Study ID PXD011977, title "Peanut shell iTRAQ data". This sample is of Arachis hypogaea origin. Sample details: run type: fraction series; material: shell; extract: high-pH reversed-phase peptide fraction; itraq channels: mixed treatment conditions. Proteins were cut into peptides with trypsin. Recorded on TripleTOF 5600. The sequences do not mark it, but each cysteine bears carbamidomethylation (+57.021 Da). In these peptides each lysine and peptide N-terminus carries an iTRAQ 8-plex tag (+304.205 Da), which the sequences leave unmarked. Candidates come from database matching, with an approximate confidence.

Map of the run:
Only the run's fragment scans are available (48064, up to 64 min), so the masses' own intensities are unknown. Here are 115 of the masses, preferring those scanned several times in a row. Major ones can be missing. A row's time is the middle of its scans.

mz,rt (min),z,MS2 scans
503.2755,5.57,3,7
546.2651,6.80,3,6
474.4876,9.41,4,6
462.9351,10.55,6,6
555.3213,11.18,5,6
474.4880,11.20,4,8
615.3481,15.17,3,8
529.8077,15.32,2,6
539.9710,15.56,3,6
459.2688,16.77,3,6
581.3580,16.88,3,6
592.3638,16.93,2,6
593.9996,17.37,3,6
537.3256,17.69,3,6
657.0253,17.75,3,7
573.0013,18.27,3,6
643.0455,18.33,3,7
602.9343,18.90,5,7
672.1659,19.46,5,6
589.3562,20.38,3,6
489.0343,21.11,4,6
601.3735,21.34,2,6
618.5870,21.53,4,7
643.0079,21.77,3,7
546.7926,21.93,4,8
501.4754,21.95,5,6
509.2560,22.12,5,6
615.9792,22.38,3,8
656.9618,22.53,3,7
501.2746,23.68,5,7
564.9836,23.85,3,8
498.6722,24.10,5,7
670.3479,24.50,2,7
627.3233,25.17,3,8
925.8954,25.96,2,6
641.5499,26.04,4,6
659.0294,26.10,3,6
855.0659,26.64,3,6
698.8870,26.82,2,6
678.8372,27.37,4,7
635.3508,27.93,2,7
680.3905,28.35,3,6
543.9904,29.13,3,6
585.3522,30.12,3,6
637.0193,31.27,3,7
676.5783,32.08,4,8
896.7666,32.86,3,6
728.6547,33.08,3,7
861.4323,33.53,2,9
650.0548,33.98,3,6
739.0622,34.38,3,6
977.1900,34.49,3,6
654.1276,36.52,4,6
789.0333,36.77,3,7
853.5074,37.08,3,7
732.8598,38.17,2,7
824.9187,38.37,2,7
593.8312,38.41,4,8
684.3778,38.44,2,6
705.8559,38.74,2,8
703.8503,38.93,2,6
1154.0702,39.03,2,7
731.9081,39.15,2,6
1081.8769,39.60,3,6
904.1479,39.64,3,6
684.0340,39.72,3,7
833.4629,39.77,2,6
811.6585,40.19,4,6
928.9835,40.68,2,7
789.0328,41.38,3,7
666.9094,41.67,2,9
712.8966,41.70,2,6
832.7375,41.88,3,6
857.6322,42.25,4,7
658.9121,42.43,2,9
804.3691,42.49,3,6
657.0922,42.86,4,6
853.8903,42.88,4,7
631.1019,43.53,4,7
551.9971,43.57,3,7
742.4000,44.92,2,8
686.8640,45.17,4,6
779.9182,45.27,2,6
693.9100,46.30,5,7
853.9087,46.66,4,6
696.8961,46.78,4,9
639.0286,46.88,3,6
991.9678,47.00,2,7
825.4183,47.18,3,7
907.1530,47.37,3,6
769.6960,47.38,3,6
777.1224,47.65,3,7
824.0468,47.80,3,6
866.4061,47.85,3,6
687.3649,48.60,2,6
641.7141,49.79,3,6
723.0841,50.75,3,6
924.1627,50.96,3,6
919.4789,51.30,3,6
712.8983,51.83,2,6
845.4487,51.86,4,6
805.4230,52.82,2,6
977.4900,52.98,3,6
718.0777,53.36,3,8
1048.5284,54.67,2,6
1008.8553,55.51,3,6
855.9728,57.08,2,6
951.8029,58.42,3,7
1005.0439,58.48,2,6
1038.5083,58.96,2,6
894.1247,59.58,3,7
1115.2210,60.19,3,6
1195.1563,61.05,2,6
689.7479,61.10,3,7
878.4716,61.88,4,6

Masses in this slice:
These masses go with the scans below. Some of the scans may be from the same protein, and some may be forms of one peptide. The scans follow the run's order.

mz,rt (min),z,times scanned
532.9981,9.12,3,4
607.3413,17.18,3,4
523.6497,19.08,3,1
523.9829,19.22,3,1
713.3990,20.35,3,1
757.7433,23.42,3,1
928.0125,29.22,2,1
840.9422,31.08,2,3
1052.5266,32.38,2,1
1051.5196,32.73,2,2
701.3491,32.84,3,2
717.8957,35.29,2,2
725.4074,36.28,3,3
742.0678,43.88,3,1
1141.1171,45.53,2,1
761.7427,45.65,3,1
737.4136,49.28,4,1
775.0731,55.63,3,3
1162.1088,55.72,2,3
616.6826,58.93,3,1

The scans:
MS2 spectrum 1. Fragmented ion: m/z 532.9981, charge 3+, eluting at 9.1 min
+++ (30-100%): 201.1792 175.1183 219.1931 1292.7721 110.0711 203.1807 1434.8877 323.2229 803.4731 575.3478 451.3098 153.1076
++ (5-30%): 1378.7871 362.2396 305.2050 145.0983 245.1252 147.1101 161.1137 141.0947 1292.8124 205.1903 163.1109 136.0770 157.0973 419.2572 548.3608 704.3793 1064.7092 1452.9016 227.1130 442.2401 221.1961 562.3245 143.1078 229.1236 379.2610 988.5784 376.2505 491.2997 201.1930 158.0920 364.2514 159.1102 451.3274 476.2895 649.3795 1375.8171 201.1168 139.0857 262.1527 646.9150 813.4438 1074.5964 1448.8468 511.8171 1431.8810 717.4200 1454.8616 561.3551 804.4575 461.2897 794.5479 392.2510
Assigned peaks: 158.0920 y1-NH3, 175.1183 y1, 245.1252 y2-NH3, 262.1527 y2, 362.2396 b1, 476.2895 y4, 511.8171 b4++, 561.3551 b5++, 575.3478 y5, 794.5479 b2, 803.4731 y7
Plausible peptides:
1) GKVEVTISR | 0.99
Source protein: dihydropyrimidinase (Ahy_A07g031496, A0A445C471)

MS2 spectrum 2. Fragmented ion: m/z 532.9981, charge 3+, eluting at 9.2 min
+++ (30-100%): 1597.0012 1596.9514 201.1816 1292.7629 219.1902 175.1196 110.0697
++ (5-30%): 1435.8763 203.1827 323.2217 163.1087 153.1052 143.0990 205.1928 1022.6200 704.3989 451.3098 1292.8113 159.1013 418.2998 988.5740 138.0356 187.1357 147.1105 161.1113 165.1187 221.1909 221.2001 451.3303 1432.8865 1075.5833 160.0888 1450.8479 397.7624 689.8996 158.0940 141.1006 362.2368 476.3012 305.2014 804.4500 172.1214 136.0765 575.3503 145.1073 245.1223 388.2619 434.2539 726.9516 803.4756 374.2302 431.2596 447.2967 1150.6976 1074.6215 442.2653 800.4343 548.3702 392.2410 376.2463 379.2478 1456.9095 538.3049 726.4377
Same precursor as scan 1 and at about the same time. Shared peaks include that scan's b1, y1, y5 and y7.
Assigned peaks: 158.0940 y1-NH3, 175.1196 y1, 245.1223 y2-NH3, 362.2368 b1, 447.2967 b3++, 575.3503 y5, 704.3989 y6, 803.4756 y7, 1597.0012 p
Plausible peptides:
1) GKVEVTISR | 0.90
Source protein: dihydropyrimidinase (Ahy_A07g031496, A0A445C471)

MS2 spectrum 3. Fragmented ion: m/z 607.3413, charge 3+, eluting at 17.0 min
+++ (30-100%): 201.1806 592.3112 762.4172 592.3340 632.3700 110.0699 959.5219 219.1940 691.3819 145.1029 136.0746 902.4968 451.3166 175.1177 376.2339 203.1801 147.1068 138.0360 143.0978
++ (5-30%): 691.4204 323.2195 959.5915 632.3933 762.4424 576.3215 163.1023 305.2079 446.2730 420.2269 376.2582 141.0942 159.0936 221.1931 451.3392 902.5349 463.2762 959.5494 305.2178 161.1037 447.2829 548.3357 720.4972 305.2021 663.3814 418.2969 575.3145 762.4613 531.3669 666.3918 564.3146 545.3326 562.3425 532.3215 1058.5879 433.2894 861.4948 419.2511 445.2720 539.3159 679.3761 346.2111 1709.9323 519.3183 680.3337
Assigned peaks: 175.1177 y1, 445.2720 b2-H2O, 446.2730 y4, 463.2762 b2, 545.3326 y5, 592.3340 b3, 632.3700 y6, 679.3761 y15++, 691.3819 b4, 762.4424 b5, 861.4948 b6, 902.4968 y10, 959.5219 y11, 1058.5879 y12
Plausible peptides:
1) ASEVAVGGGGVSVAVTR | 0.99
Source protein: Uncharacterized protein (Ahy_B06g080848, A0A444YJA2)

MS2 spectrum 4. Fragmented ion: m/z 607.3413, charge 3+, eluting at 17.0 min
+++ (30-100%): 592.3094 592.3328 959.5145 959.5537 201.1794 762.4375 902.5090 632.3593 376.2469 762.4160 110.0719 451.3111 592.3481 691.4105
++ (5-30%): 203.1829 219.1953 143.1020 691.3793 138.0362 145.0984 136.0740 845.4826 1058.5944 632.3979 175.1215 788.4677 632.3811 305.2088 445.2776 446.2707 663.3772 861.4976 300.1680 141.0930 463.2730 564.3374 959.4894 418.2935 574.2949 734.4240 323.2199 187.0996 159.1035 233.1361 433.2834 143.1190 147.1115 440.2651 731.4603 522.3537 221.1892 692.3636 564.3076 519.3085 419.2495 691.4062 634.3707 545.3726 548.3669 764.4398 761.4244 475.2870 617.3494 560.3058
The same precursor as scan 3 and at about the same time. The peaks in common include that scan's b5, b6, y1, y4, y6, y10, y11 and y12.
Assigned peaks: 175.1215 y1, 376.2469 b1, 445.2776 b2-H2O, 446.2707 y4, 463.2730 b2, 564.3374 a3, 592.3328 b3, 632.3811 y6, 691.4062 b4, 762.4375 b5, 788.4677 y8, 845.4826 y9, 861.4976 b6, 902.5090 y10, 959.5145 y11, 1058.5944 y12
Plausible peptides:
1) ASEVAVGGGGVSVAVTR | 0.99
Source protein: Uncharacterized protein (Ahy_B06g080848, A0A444YJA2)

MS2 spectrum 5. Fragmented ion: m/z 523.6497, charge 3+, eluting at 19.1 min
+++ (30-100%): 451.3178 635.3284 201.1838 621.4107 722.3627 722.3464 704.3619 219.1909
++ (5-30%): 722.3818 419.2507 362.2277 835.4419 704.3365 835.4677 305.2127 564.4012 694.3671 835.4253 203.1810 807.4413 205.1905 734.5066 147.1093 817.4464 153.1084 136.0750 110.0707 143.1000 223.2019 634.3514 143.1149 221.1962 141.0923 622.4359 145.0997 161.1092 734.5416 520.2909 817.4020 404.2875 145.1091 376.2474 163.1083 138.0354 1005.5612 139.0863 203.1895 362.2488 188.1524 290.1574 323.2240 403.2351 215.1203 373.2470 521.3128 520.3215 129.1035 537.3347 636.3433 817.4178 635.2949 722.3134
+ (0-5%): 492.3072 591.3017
Assigned peaks: 305.2127 cleaved tag, 362.2277 b1, 419.2507 b2, 451.3178 y1, 492.3072 a3, 564.4012 y2, 635.3284 b4, 694.3671 a5, 704.3619 b5-H2O, 722.3627 b5, 734.5066 y4, 817.4464 b6-H2O, 835.4419 b6, 1005.5612 b8
Plausible peptides:
1) GGTDSIIGLK | 0.99
Source protein: PLAT domain-containing protein (Ahy_A10g050261, A0A445B8Z9)

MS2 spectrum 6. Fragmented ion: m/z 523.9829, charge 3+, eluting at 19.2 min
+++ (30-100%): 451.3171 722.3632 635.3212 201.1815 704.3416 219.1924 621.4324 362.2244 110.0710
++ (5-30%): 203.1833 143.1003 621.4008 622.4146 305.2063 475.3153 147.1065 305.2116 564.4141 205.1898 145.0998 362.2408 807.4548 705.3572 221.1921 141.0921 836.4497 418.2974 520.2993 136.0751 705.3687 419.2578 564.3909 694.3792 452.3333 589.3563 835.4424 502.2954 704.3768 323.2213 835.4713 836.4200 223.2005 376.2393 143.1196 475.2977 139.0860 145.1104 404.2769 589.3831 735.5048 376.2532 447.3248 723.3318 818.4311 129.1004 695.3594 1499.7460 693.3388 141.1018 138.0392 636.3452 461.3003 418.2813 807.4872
Assigned peaks: 305.2116 cleaved tag, 362.2408 b1, 419.2578 b2, 451.3171 y1, 502.2954 b3-H2O, 520.2993 b3, 621.4324 y3, 635.3212 b4, 704.3416 b5-H2O, 722.3632 b5, 807.4548 a6, 835.4424 b6, 836.4497 b6 isotope
Plausible peptides:
1) GGTDSIIGLK isolated at M+1 | 0.99
Source protein: PLAT domain-containing protein (Ahy_A10g050261, A0A445B8Z9)

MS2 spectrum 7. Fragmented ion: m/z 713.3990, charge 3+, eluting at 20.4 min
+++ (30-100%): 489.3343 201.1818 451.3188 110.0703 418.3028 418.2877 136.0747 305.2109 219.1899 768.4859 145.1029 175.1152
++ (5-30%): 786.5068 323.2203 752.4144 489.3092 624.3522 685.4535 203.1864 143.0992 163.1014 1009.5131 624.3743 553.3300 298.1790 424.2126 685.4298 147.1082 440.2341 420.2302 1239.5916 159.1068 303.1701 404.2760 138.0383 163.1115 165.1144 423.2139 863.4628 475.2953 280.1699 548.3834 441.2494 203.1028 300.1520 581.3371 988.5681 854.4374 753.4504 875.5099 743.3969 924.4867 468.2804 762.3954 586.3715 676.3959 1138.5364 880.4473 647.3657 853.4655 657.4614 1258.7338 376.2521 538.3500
Assigned peaks: 110.0703 imm. H, 305.2109 cleaved tag, 418.3028 b1, 423.2139 y3-NH3, 440.2341 y3, 489.3343 b2, 553.3300 y4, 624.3522 y5, 657.4614 a4, 685.4535 b4, 752.4144 y6, 768.4859 b5-H2O, 786.5068 b5, 863.4628 y7-NH3, 1009.5131 y8, 1239.5916 y10, 1258.7338 b9
Plausible peptides:
1) LAPVTLTEEQQAIHQR | 0.99
Source protein: Protein MULTIPLE CHLOROPLAST DIVISION SITE 1 (Ahy_A08g037779, A0A445BRS3)

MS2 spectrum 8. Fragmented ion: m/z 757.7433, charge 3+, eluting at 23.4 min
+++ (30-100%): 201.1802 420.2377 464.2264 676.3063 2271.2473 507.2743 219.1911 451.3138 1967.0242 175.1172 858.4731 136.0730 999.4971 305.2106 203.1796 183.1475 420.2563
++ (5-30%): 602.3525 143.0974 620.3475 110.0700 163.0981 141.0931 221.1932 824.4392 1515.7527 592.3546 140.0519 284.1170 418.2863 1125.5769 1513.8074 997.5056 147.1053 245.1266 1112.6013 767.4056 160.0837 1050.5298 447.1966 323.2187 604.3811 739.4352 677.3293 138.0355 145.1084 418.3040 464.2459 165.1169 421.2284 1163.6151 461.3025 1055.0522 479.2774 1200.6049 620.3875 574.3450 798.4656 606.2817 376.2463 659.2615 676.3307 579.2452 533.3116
Assigned peaks: 175.1172 y1, 245.1266 y2-NH3, 305.2106 cleaved tag, 420.2377 b1, 447.1966 y4-NH3, 464.2264 y4, 479.2774 a2, 507.2743 b2, 579.2452 y5, 592.3546 a3, 602.3525 b3-H2O, 620.3475 b3, 676.3063 y6, 767.4056 b4, 798.4656 b9++, 824.4392 b5, 1050.5298 b7, 1163.6151 b8
Plausible peptides:
1) DSLFGPEIKPDAMSR | 0.99
Source protein: t-SNARE coiled-coil homology domain-containing protein (Ahy_A01g004673, A0A445EWR8)

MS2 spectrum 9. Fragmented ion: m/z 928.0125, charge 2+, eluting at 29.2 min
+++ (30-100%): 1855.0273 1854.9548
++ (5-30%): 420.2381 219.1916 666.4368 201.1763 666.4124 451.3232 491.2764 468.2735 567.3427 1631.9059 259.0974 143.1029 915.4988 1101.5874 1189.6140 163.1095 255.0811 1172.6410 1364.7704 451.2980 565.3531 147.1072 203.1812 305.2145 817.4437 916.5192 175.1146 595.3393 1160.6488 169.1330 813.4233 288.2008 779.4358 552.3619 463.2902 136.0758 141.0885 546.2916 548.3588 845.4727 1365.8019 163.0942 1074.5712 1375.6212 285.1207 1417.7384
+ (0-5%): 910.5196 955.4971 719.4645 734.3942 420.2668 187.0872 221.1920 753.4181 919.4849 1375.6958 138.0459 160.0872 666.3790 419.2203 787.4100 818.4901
Assigned peaks: 305.2145 cleaved tag, 420.2381 b1, 451.3232 y1, 463.2902 a2, 491.2764 b2, 552.3619 y2, 666.3790 y3-NH3, 915.4988 b6, 919.4849 p-NH3++, 1101.5874 b7, 1172.6410 b8, 1364.7704 y9, 1855.0273 p
Plausible peptides:
1) DAPVEVWAMTK | 0.99
Source protein: Uncharacterized protein (Ahy_B01g055370, A0A445AW04)

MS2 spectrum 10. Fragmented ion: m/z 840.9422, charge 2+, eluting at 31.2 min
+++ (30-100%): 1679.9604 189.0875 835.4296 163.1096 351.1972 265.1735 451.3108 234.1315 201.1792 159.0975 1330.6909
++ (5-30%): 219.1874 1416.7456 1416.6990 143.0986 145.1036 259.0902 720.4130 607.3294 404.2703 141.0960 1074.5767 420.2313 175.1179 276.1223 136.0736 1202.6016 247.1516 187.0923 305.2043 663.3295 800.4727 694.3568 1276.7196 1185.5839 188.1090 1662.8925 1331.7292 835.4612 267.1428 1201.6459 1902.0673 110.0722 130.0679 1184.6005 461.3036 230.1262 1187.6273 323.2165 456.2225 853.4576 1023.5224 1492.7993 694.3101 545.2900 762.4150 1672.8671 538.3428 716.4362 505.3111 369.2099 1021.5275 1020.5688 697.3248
Assigned peaks: no assignments
Plausible peptides: not identified

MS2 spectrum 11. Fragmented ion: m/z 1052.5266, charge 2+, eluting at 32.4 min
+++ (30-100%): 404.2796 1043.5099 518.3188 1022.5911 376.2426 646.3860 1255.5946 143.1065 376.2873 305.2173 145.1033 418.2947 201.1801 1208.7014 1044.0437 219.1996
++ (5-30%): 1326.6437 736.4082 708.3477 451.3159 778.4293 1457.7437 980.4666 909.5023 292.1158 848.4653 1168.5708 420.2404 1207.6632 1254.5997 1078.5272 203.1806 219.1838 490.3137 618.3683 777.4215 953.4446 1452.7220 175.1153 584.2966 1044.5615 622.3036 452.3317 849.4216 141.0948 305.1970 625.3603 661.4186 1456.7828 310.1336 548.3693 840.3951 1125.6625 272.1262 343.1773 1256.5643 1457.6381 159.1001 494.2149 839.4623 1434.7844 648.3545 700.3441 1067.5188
Assigned peaks: 343.1773 y3-NH3, 376.2873 a1, 404.2796 b1, 518.3188 b2, 584.2966 y10++, 646.3860 b3, 708.3477 y6, 777.4215 b4, 778.4293 b4 isotope, 848.4653 b5, 953.4446 y8, 1254.5997 y11, 1255.5946 y11 isotope
Plausible peptides:
1) VNQMASTLNMSNFANR isolated at M+2 | 0.85
2) none of these | 0.15
Source protein: t-SNARE coiled-coil homology domain-containing protein (Ahy_A01g004673, A0A445EWR8)

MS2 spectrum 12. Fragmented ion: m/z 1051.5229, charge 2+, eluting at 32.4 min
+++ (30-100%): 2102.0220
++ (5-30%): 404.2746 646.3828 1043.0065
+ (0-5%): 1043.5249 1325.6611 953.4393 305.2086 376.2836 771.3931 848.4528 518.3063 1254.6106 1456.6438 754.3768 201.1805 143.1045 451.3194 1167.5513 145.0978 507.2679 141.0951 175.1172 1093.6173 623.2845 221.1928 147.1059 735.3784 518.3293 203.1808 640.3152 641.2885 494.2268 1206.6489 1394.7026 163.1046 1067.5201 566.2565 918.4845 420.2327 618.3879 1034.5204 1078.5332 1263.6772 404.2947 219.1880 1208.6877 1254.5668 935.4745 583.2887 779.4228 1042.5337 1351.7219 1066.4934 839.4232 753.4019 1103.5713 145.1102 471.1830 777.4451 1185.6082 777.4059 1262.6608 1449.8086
Assigned peaks: 175.1172 y1, 305.2086 cleaved tag, 376.2836 a1, 404.2746 b1, 507.2679 y4, 518.3293 b2, 618.3879 a3, 646.3828 b3, 848.4528 b5, 935.4745 b6, 953.4393 y8, 1042.5337 p-H2O++, 1043.0065 p-NH3++, 1066.4934 y9, 1167.5513 y10, 1254.6106 y11, 1263.6772 b9, 1394.7026 b10, 1456.6438 y13, 2102.0220 p
Plausible peptides:
1) VNQMASTLNMSNFANR | 0.99
Source protein: t-SNARE coiled-coil homology domain-containing protein (Ahy_A01g004673, A0A445EWR8)

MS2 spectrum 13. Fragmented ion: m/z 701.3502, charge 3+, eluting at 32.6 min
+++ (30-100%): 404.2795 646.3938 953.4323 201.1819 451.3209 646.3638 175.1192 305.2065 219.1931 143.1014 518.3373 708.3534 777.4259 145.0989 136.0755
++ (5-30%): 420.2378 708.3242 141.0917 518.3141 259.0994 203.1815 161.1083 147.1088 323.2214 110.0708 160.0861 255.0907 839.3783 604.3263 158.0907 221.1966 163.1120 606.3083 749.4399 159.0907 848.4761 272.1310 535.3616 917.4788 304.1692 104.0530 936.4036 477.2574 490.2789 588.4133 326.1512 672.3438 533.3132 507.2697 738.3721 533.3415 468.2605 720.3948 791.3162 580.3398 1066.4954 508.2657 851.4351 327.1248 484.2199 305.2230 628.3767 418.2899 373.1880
Same neutral mass as scan 12, in a different charge state and at about the same time. The peaks in common include scan 12's b1, b3, y1, y4, y8 and y9.
Assigned peaks: 104.0530 imm. M, 158.0907 y1-NH3, 175.1192 y1, 272.1310 y2-NH3, 404.2795 b1, 507.2697 y4, 518.3141 b2, 628.3767 b3-H2O, 646.3938 b3, 708.3534 y6, 777.4259 b4, 839.3783 y7, 848.4761 b5, 917.4788 b6-H2O, 936.4036 y8-NH3, 953.4323 y8, 1066.4954 y9
Plausible peptides:
1) VNQMASTLNMSNFANR | 0.99
Source protein: t-SNARE coiled-coil homology domain-containing protein (Ahy_A01g004673, A0A445EWR8)

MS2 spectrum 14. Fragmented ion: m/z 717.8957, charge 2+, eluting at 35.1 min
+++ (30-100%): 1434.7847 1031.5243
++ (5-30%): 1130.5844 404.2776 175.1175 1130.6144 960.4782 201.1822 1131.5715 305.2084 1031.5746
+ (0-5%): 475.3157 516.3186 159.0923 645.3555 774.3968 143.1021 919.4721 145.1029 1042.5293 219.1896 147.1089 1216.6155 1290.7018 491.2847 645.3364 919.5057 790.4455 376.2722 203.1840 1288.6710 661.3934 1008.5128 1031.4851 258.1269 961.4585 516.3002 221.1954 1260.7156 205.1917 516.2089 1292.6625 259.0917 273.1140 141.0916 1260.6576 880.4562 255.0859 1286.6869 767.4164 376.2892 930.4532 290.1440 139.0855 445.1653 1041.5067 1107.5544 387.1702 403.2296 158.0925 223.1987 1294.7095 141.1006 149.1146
Assigned peaks: 158.0925 y1-NH3, 159.0923 imm. W, 175.1175 y1, 273.1140 y2-NH3, 290.1440 y2, 376.2892 a1, 403.2296 y3, 404.2776 b1, 475.3157 b2, 516.2089 AWEE internal, 516.3186 y4, 645.3555 y5, 661.3934 b3, 774.3968 y6, 790.4455 b4, 919.4721 b5, 960.4782 y7, 1031.5243 y8, 1260.6576 b8, 1434.7847 p
Plausible peptides:
1) VAWEELIDR | 0.99
Source protein: dihydropyrimidine dehydrogenase (NADP(+)) (Ahy_A05g022739, A0A445D1B7)

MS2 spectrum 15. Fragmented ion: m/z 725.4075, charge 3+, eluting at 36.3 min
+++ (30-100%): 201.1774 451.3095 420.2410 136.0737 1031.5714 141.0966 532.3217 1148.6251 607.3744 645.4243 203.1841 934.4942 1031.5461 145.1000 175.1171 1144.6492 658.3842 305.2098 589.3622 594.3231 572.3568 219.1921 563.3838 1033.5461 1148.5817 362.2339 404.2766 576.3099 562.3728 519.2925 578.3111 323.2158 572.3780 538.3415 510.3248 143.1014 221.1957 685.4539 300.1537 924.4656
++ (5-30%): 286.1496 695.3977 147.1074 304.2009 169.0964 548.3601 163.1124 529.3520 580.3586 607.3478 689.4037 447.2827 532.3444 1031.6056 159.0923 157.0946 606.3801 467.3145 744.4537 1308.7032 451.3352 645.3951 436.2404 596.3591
Assigned peaks: 175.1171 y1, 305.2098 cleaved tag, 362.2339 b1, 572.3568 b3-NH3, 589.3622 b3, 934.4942 y7, 1031.5461 y8, 1144.6492 y9
Plausible peptides:
1) GRATAATPLPFFTRAHR | 0.55
2) none of these | 0.45
Source protein: Uncharacterized protein (Ahy_B03g068850, A0A445AB29), if the peptide is right

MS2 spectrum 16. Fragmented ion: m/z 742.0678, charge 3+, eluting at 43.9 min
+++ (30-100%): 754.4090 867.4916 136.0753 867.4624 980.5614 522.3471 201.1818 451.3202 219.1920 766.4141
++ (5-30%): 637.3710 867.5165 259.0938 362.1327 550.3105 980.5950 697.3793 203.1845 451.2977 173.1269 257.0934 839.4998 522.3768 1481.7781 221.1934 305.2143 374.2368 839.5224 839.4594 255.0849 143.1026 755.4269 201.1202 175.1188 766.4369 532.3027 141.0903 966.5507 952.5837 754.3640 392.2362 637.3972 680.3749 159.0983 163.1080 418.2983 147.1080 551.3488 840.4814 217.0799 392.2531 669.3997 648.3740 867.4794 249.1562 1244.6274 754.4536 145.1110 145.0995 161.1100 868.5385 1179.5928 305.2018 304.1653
Assigned peaks: 136.0753 imm. Y, 217.0799 DT internal, 451.3202 y1, 522.3471 y2, 532.3027 b3-H2O, 550.3105 b3, 637.3710 y3, 697.3793 b4, 754.4090 b5, 766.4141 y4, 867.4916 b6, 966.5507 y6, 980.5614 b7, 1244.6274 y8
Plausible peptides:
1) STGFGLIYDTVEN(deam)AK | 0.98
Source protein: 40S ribosomal protein S24 (Ahy_A02g007789, A0A445EDF5)

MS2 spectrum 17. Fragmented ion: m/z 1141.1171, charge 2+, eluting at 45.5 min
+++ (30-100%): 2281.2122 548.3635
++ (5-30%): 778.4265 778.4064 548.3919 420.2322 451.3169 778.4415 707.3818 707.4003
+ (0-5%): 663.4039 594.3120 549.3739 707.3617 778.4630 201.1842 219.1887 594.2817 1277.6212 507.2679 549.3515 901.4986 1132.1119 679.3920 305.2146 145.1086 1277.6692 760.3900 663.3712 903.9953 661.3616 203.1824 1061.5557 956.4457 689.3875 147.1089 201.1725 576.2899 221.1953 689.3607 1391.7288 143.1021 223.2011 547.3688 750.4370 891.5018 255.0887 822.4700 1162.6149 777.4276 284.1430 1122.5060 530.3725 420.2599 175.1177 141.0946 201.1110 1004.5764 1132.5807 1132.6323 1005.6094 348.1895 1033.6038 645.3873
Assigned peaks: 420.2322 b1, 451.3169 y1, 507.2679 b2, 548.3635 y2, 576.2899 b3-H2O, 594.3120 b3, 645.3873 y3-H2O, 663.4039 y3, 679.3920 a4, 689.3875 b4-H2O, 707.3818 b4, 778.4265 b5, 891.5018 y5, 1004.5764 y6, 1061.5557 b7, 1132.1119 p-H2O++, 1132.5807 p-NH3++, 1162.6149 b8, 1277.6212 b9, 2281.2122 p
Plausible peptides:
1) DSSLAPWTDLLDDPK | 0.99
Source protein: Protein OSB2 (Ahy_A05g023370, A0A445D373)

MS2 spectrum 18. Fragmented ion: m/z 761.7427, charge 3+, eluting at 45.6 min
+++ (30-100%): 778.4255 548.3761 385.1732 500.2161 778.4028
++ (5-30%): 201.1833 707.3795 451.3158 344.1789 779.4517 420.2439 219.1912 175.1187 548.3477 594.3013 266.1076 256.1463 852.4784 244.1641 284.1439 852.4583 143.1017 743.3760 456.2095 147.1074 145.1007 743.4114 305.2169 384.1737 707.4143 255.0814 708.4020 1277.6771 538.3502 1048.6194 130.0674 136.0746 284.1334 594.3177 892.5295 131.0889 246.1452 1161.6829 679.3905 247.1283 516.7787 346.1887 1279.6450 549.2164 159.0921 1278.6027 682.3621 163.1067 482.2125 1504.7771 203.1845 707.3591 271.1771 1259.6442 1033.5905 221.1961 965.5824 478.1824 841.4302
Assigned peaks: 159.0921 imm. W, 420.2439 b1, 451.3158 y1, 500.2161 PWTD internal, 548.3761 y2, 594.3013 b3, 679.3905 a4, 707.3795 b4, 743.4114 y10-H2O++, 778.4255 b5, 1259.6442 b9-H2O
Plausible peptides:
1) DSSLAPWTDLLDDPK isolated at M+2 | 0.70
2) none of these | 0.30
Source protein: Protein OSB2 (Ahy_A05g023370, A0A445D373), if the peptide is right

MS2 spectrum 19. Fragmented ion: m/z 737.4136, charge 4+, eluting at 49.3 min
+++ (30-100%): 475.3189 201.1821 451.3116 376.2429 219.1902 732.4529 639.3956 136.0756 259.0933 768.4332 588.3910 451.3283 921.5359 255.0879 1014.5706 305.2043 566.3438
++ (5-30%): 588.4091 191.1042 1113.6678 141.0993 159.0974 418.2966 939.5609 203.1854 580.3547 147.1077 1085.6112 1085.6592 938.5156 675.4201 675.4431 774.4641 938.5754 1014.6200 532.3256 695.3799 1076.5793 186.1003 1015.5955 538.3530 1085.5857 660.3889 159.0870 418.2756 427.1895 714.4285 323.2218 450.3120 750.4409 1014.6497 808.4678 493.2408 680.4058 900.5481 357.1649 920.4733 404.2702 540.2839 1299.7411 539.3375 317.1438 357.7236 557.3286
Assigned peaks: 136.0756 imm. Y, 317.1438 SQT internal, 376.2429 b1, 451.3116 y1, 475.3189 b2, 538.3530 y2, 588.4091 b3, 639.3956 y3, 675.4431 b4, 732.4529 b5, 750.4409 y4-H2O, 768.4332 y4, 900.5481 b7, 921.5359 y6-NH3, 939.5609 b8-H2O, 1014.5706 b9, 1085.6112 y7, 1085.6592 a10, 1113.6678 b10, 1299.7411 y9
Plausible peptides:
1) AVLSGPAGGVVGYSQTLFGIETSK | 0.99
Source protein: 5-oxoprolinase (Ahy_B10g101217, A0A444WYV4)

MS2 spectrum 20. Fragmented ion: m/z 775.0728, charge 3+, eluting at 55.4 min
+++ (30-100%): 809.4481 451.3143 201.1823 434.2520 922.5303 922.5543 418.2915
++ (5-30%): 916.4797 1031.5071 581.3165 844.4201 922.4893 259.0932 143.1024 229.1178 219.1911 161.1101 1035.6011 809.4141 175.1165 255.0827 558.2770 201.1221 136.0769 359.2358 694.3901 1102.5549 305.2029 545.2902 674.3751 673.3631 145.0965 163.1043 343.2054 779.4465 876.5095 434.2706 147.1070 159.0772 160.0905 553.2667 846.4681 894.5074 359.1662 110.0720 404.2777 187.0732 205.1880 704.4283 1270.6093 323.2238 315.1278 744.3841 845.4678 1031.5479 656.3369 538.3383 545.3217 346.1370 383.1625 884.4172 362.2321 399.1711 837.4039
Assigned peaks: 175.1165 y1, 315.1278 QGE internal, 359.2358 y3, 434.2520 b1, 581.3165 b2, 656.3369 y6-NH3, 673.3631 y6, 809.4481 b4, 916.4797 y9, 922.5303 b5, 1031.5071 y10, 1035.6011 b6, 1102.5549 y11, 1270.6093 y13-H2O
Plausible peptides:
1) EFLDLIDAADATAQGEIAR | 0.99
Source protein: Uncharacterized protein (Ahy_B06g080848, A0A444YJA2)

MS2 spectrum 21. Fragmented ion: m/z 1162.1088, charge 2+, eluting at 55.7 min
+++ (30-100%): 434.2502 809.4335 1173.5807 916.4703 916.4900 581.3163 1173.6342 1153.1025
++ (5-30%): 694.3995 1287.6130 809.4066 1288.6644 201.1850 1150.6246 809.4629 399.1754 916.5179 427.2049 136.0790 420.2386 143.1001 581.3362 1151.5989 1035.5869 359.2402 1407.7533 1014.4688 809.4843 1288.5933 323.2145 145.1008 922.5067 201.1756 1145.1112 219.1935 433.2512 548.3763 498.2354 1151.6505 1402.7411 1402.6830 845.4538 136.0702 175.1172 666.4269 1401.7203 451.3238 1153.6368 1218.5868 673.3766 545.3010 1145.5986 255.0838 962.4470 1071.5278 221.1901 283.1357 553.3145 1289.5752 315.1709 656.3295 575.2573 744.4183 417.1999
Same neutral mass as scan 20, in a different charge state and at about the same time. Recurring here: scan 20's b1, b2, b4, b6, y1, y3 and y9.
Assigned peaks: 175.1172 y1, 359.2402 y3, 434.2502 b1, 545.3010 y5, 581.3163 b2, 656.3295 y6-NH3, 694.3995 b3, 809.4335 b4, 845.4538 y8, 916.4900 y9, 922.5067 b5, 1014.4688 y10-NH3, 1035.5869 b6, 1150.6246 b7, 1153.1025 p-H2O++, 1173.5807 y12, 1288.5933 y13, 1401.7203 y14, 1407.7533 b10
Plausible peptides:
1) EFLDLIDAADATAQGEIAR | 0.99
Source protein: Uncharacterized protein (Ahy_B06g080848, A0A444YJA2)

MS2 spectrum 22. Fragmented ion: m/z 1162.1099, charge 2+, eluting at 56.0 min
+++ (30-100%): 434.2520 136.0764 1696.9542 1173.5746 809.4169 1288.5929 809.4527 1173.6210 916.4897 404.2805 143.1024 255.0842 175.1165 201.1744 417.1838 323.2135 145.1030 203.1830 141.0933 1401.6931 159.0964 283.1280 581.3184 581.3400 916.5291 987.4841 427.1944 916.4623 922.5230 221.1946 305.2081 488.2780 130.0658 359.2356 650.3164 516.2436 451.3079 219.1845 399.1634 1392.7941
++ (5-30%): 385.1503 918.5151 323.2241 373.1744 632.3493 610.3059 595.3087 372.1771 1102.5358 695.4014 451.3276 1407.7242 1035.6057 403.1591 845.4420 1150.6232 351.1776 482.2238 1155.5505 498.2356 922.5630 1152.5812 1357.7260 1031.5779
Same precursor as scan 21 and at about the same time. Recurring here: that scan's b10, y1, y3, y8, y9, y12, y13 and y14.
Assigned peaks: 175.1165 y1, 305.2081 cleaved tag, 359.2356 y3, 434.2520 b1, 488.2780 y4, 581.3184 b2, 809.4169 b4, 845.4420 y8, 916.4897 y9, 922.5230 b5, 1035.6057 b6, 1102.5358 y11, 1150.6232 b7, 1155.5505 y12-H2O, 1173.5746 y12, 1288.5929 y13, 1401.6931 y14, 1407.7242 b10
Plausible peptides:
1) EFLDLIDAADATAQGEIAR | 0.99
Source protein: Uncharacterized protein (Ahy_B06g080848, A0A444YJA2)

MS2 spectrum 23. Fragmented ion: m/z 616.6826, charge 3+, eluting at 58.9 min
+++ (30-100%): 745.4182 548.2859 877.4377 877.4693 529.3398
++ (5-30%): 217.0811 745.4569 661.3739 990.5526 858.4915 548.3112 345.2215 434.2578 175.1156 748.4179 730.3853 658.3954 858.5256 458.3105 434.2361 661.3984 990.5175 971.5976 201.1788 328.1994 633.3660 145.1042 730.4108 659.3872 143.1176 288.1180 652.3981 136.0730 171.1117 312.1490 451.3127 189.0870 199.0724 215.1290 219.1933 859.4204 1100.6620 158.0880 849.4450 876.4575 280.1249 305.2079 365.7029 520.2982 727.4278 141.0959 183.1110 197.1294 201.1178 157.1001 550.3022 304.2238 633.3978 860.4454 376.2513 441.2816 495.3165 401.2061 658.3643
Assigned peaks: 143.1176 LG-CO internal, 171.1117 LG internal, 175.1156 y1, 189.0870 SE-CO internal, 199.0724 SE-H2O internal, 217.0811 SE internal, 288.1180 SEA internal, 328.1994 y3-NH3, 345.2215 y3, 401.2061 LSEA internal, 434.2578 b1, 441.2816 y4-NH3, 458.3105 y4, 520.2982 a2, 529.3398 y5, 633.3978 a3, 658.3954 y6, 661.3739 b3, 730.4108 b4-H2O, 745.4182 y7, 748.4179 b4, 858.4915 y8, 860.4454 b5-NH3, 877.4693 b5, 971.5976 y9, 990.5526 b6
Plausible peptides:
1) ENLSELLSEALGLR | 0.99
Source protein: Fe2OG dioxygenase domain-containing protein (Ahy_B02g058515, A0A445AEU4)

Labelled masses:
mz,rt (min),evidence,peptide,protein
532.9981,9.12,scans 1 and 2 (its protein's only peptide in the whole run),GKVEVTISR,dihydropyrimidinase (A0A445C471) (rests on one peptide)
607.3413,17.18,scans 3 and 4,ASEVAVGGGGVSVAVTR,Uncharacterized protein (A0A444YJA2)
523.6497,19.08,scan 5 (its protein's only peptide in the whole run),GGTDSIIGLK,PLAT domain-containing protein (A0A445B8Z9) (rests on one peptide)
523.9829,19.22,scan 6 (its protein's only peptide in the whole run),GGTDSIIGLK isolated at M+1,PLAT domain-containing protein (A0A445B8Z9) (rests on one peptide)
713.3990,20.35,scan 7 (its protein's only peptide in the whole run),LAPVTLTEEQQAIHQR,Protein MULTIPLE CHLOROPLAST DIVISION SITE 1 (A0A445BRS3) (rests on one peptide)
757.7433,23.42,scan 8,DSLFGPEIKPDAMSR,t-SNARE coiled-coil homology domain-containing protein (A0A445EWR8)
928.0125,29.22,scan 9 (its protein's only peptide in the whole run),DAPVEVWAMTK,Uncharacterized protein (A0A445AW04) (rests on one peptide)
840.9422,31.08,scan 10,unlabelled,-
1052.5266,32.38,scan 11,VNQMASTLNMSNFANR isolated at M+2,t-SNARE coiled-coil homology domain-containing protein (A0A445EWR8)
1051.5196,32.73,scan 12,VNQMASTLNMSNFANR,t-SNARE coiled-coil homology domain-containing protein (A0A445EWR8)
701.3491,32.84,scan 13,VNQMASTLNMSNFANR,t-SNARE coiled-coil homology domain-containing protein (A0A445EWR8)
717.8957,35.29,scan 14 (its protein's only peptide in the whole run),VAWEELIDR,dihydropyrimidine dehydrogenase (NADP(+)) (A0A445D1B7) (rests on one peptide)
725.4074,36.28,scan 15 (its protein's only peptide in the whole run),GRATAATPLPFFTRAHR (uncertain),"Uncharacterized protein (A0A445AB29), if the peptide is right (rests on one peptide)"
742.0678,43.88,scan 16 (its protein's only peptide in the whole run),STGFGLIYDTVEN(deam)AK,40S ribosomal protein S24 (A0A445EDF5) (rests on one peptide)
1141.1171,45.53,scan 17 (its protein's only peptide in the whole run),DSSLAPWTDLLDDPK,Protein OSB2 (A0A445D373) (rests on one peptide)
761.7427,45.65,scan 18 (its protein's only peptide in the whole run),DSSLAPWTDLLDDPK isolated at M+2 (uncertain),"Protein OSB2 (A0A445D373), if the peptide is right (rests on one peptide)"
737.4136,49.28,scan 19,AVLSGPAGGVVGYSQTLFGIETSK,5-oxoprolinase (A0A444WYV4)
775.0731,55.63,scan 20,EFLDLIDAADATAQGEIAR,Uncharacterized protein (A0A444YJA2)
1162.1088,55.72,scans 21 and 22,EFLDLIDAADATAQGEIAR,Uncharacterized protein (A0A444YJA2)
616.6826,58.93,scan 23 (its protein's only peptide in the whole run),ENLSELLSEALGLR,Fe2OG dioxygenase domain-containing protein (A0A445AEU4) (rests on one peptide)

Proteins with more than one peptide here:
- Scans 3, 4, 20, 21 and 22: 2 peptides of Uncharacterized protein (Ahy_B06g080848, A0A444YJA2). These scans cover residues 847-863 and 1018-1036 of its 1353 residues.
- Scans 8, 11, 12 and 13: 2 peptides of t-SNARE coiled-coil homology domain-containing protein (Ahy_A01g004673, A0A445EWR8). These scans cover residues 101-131 of its 241 residues.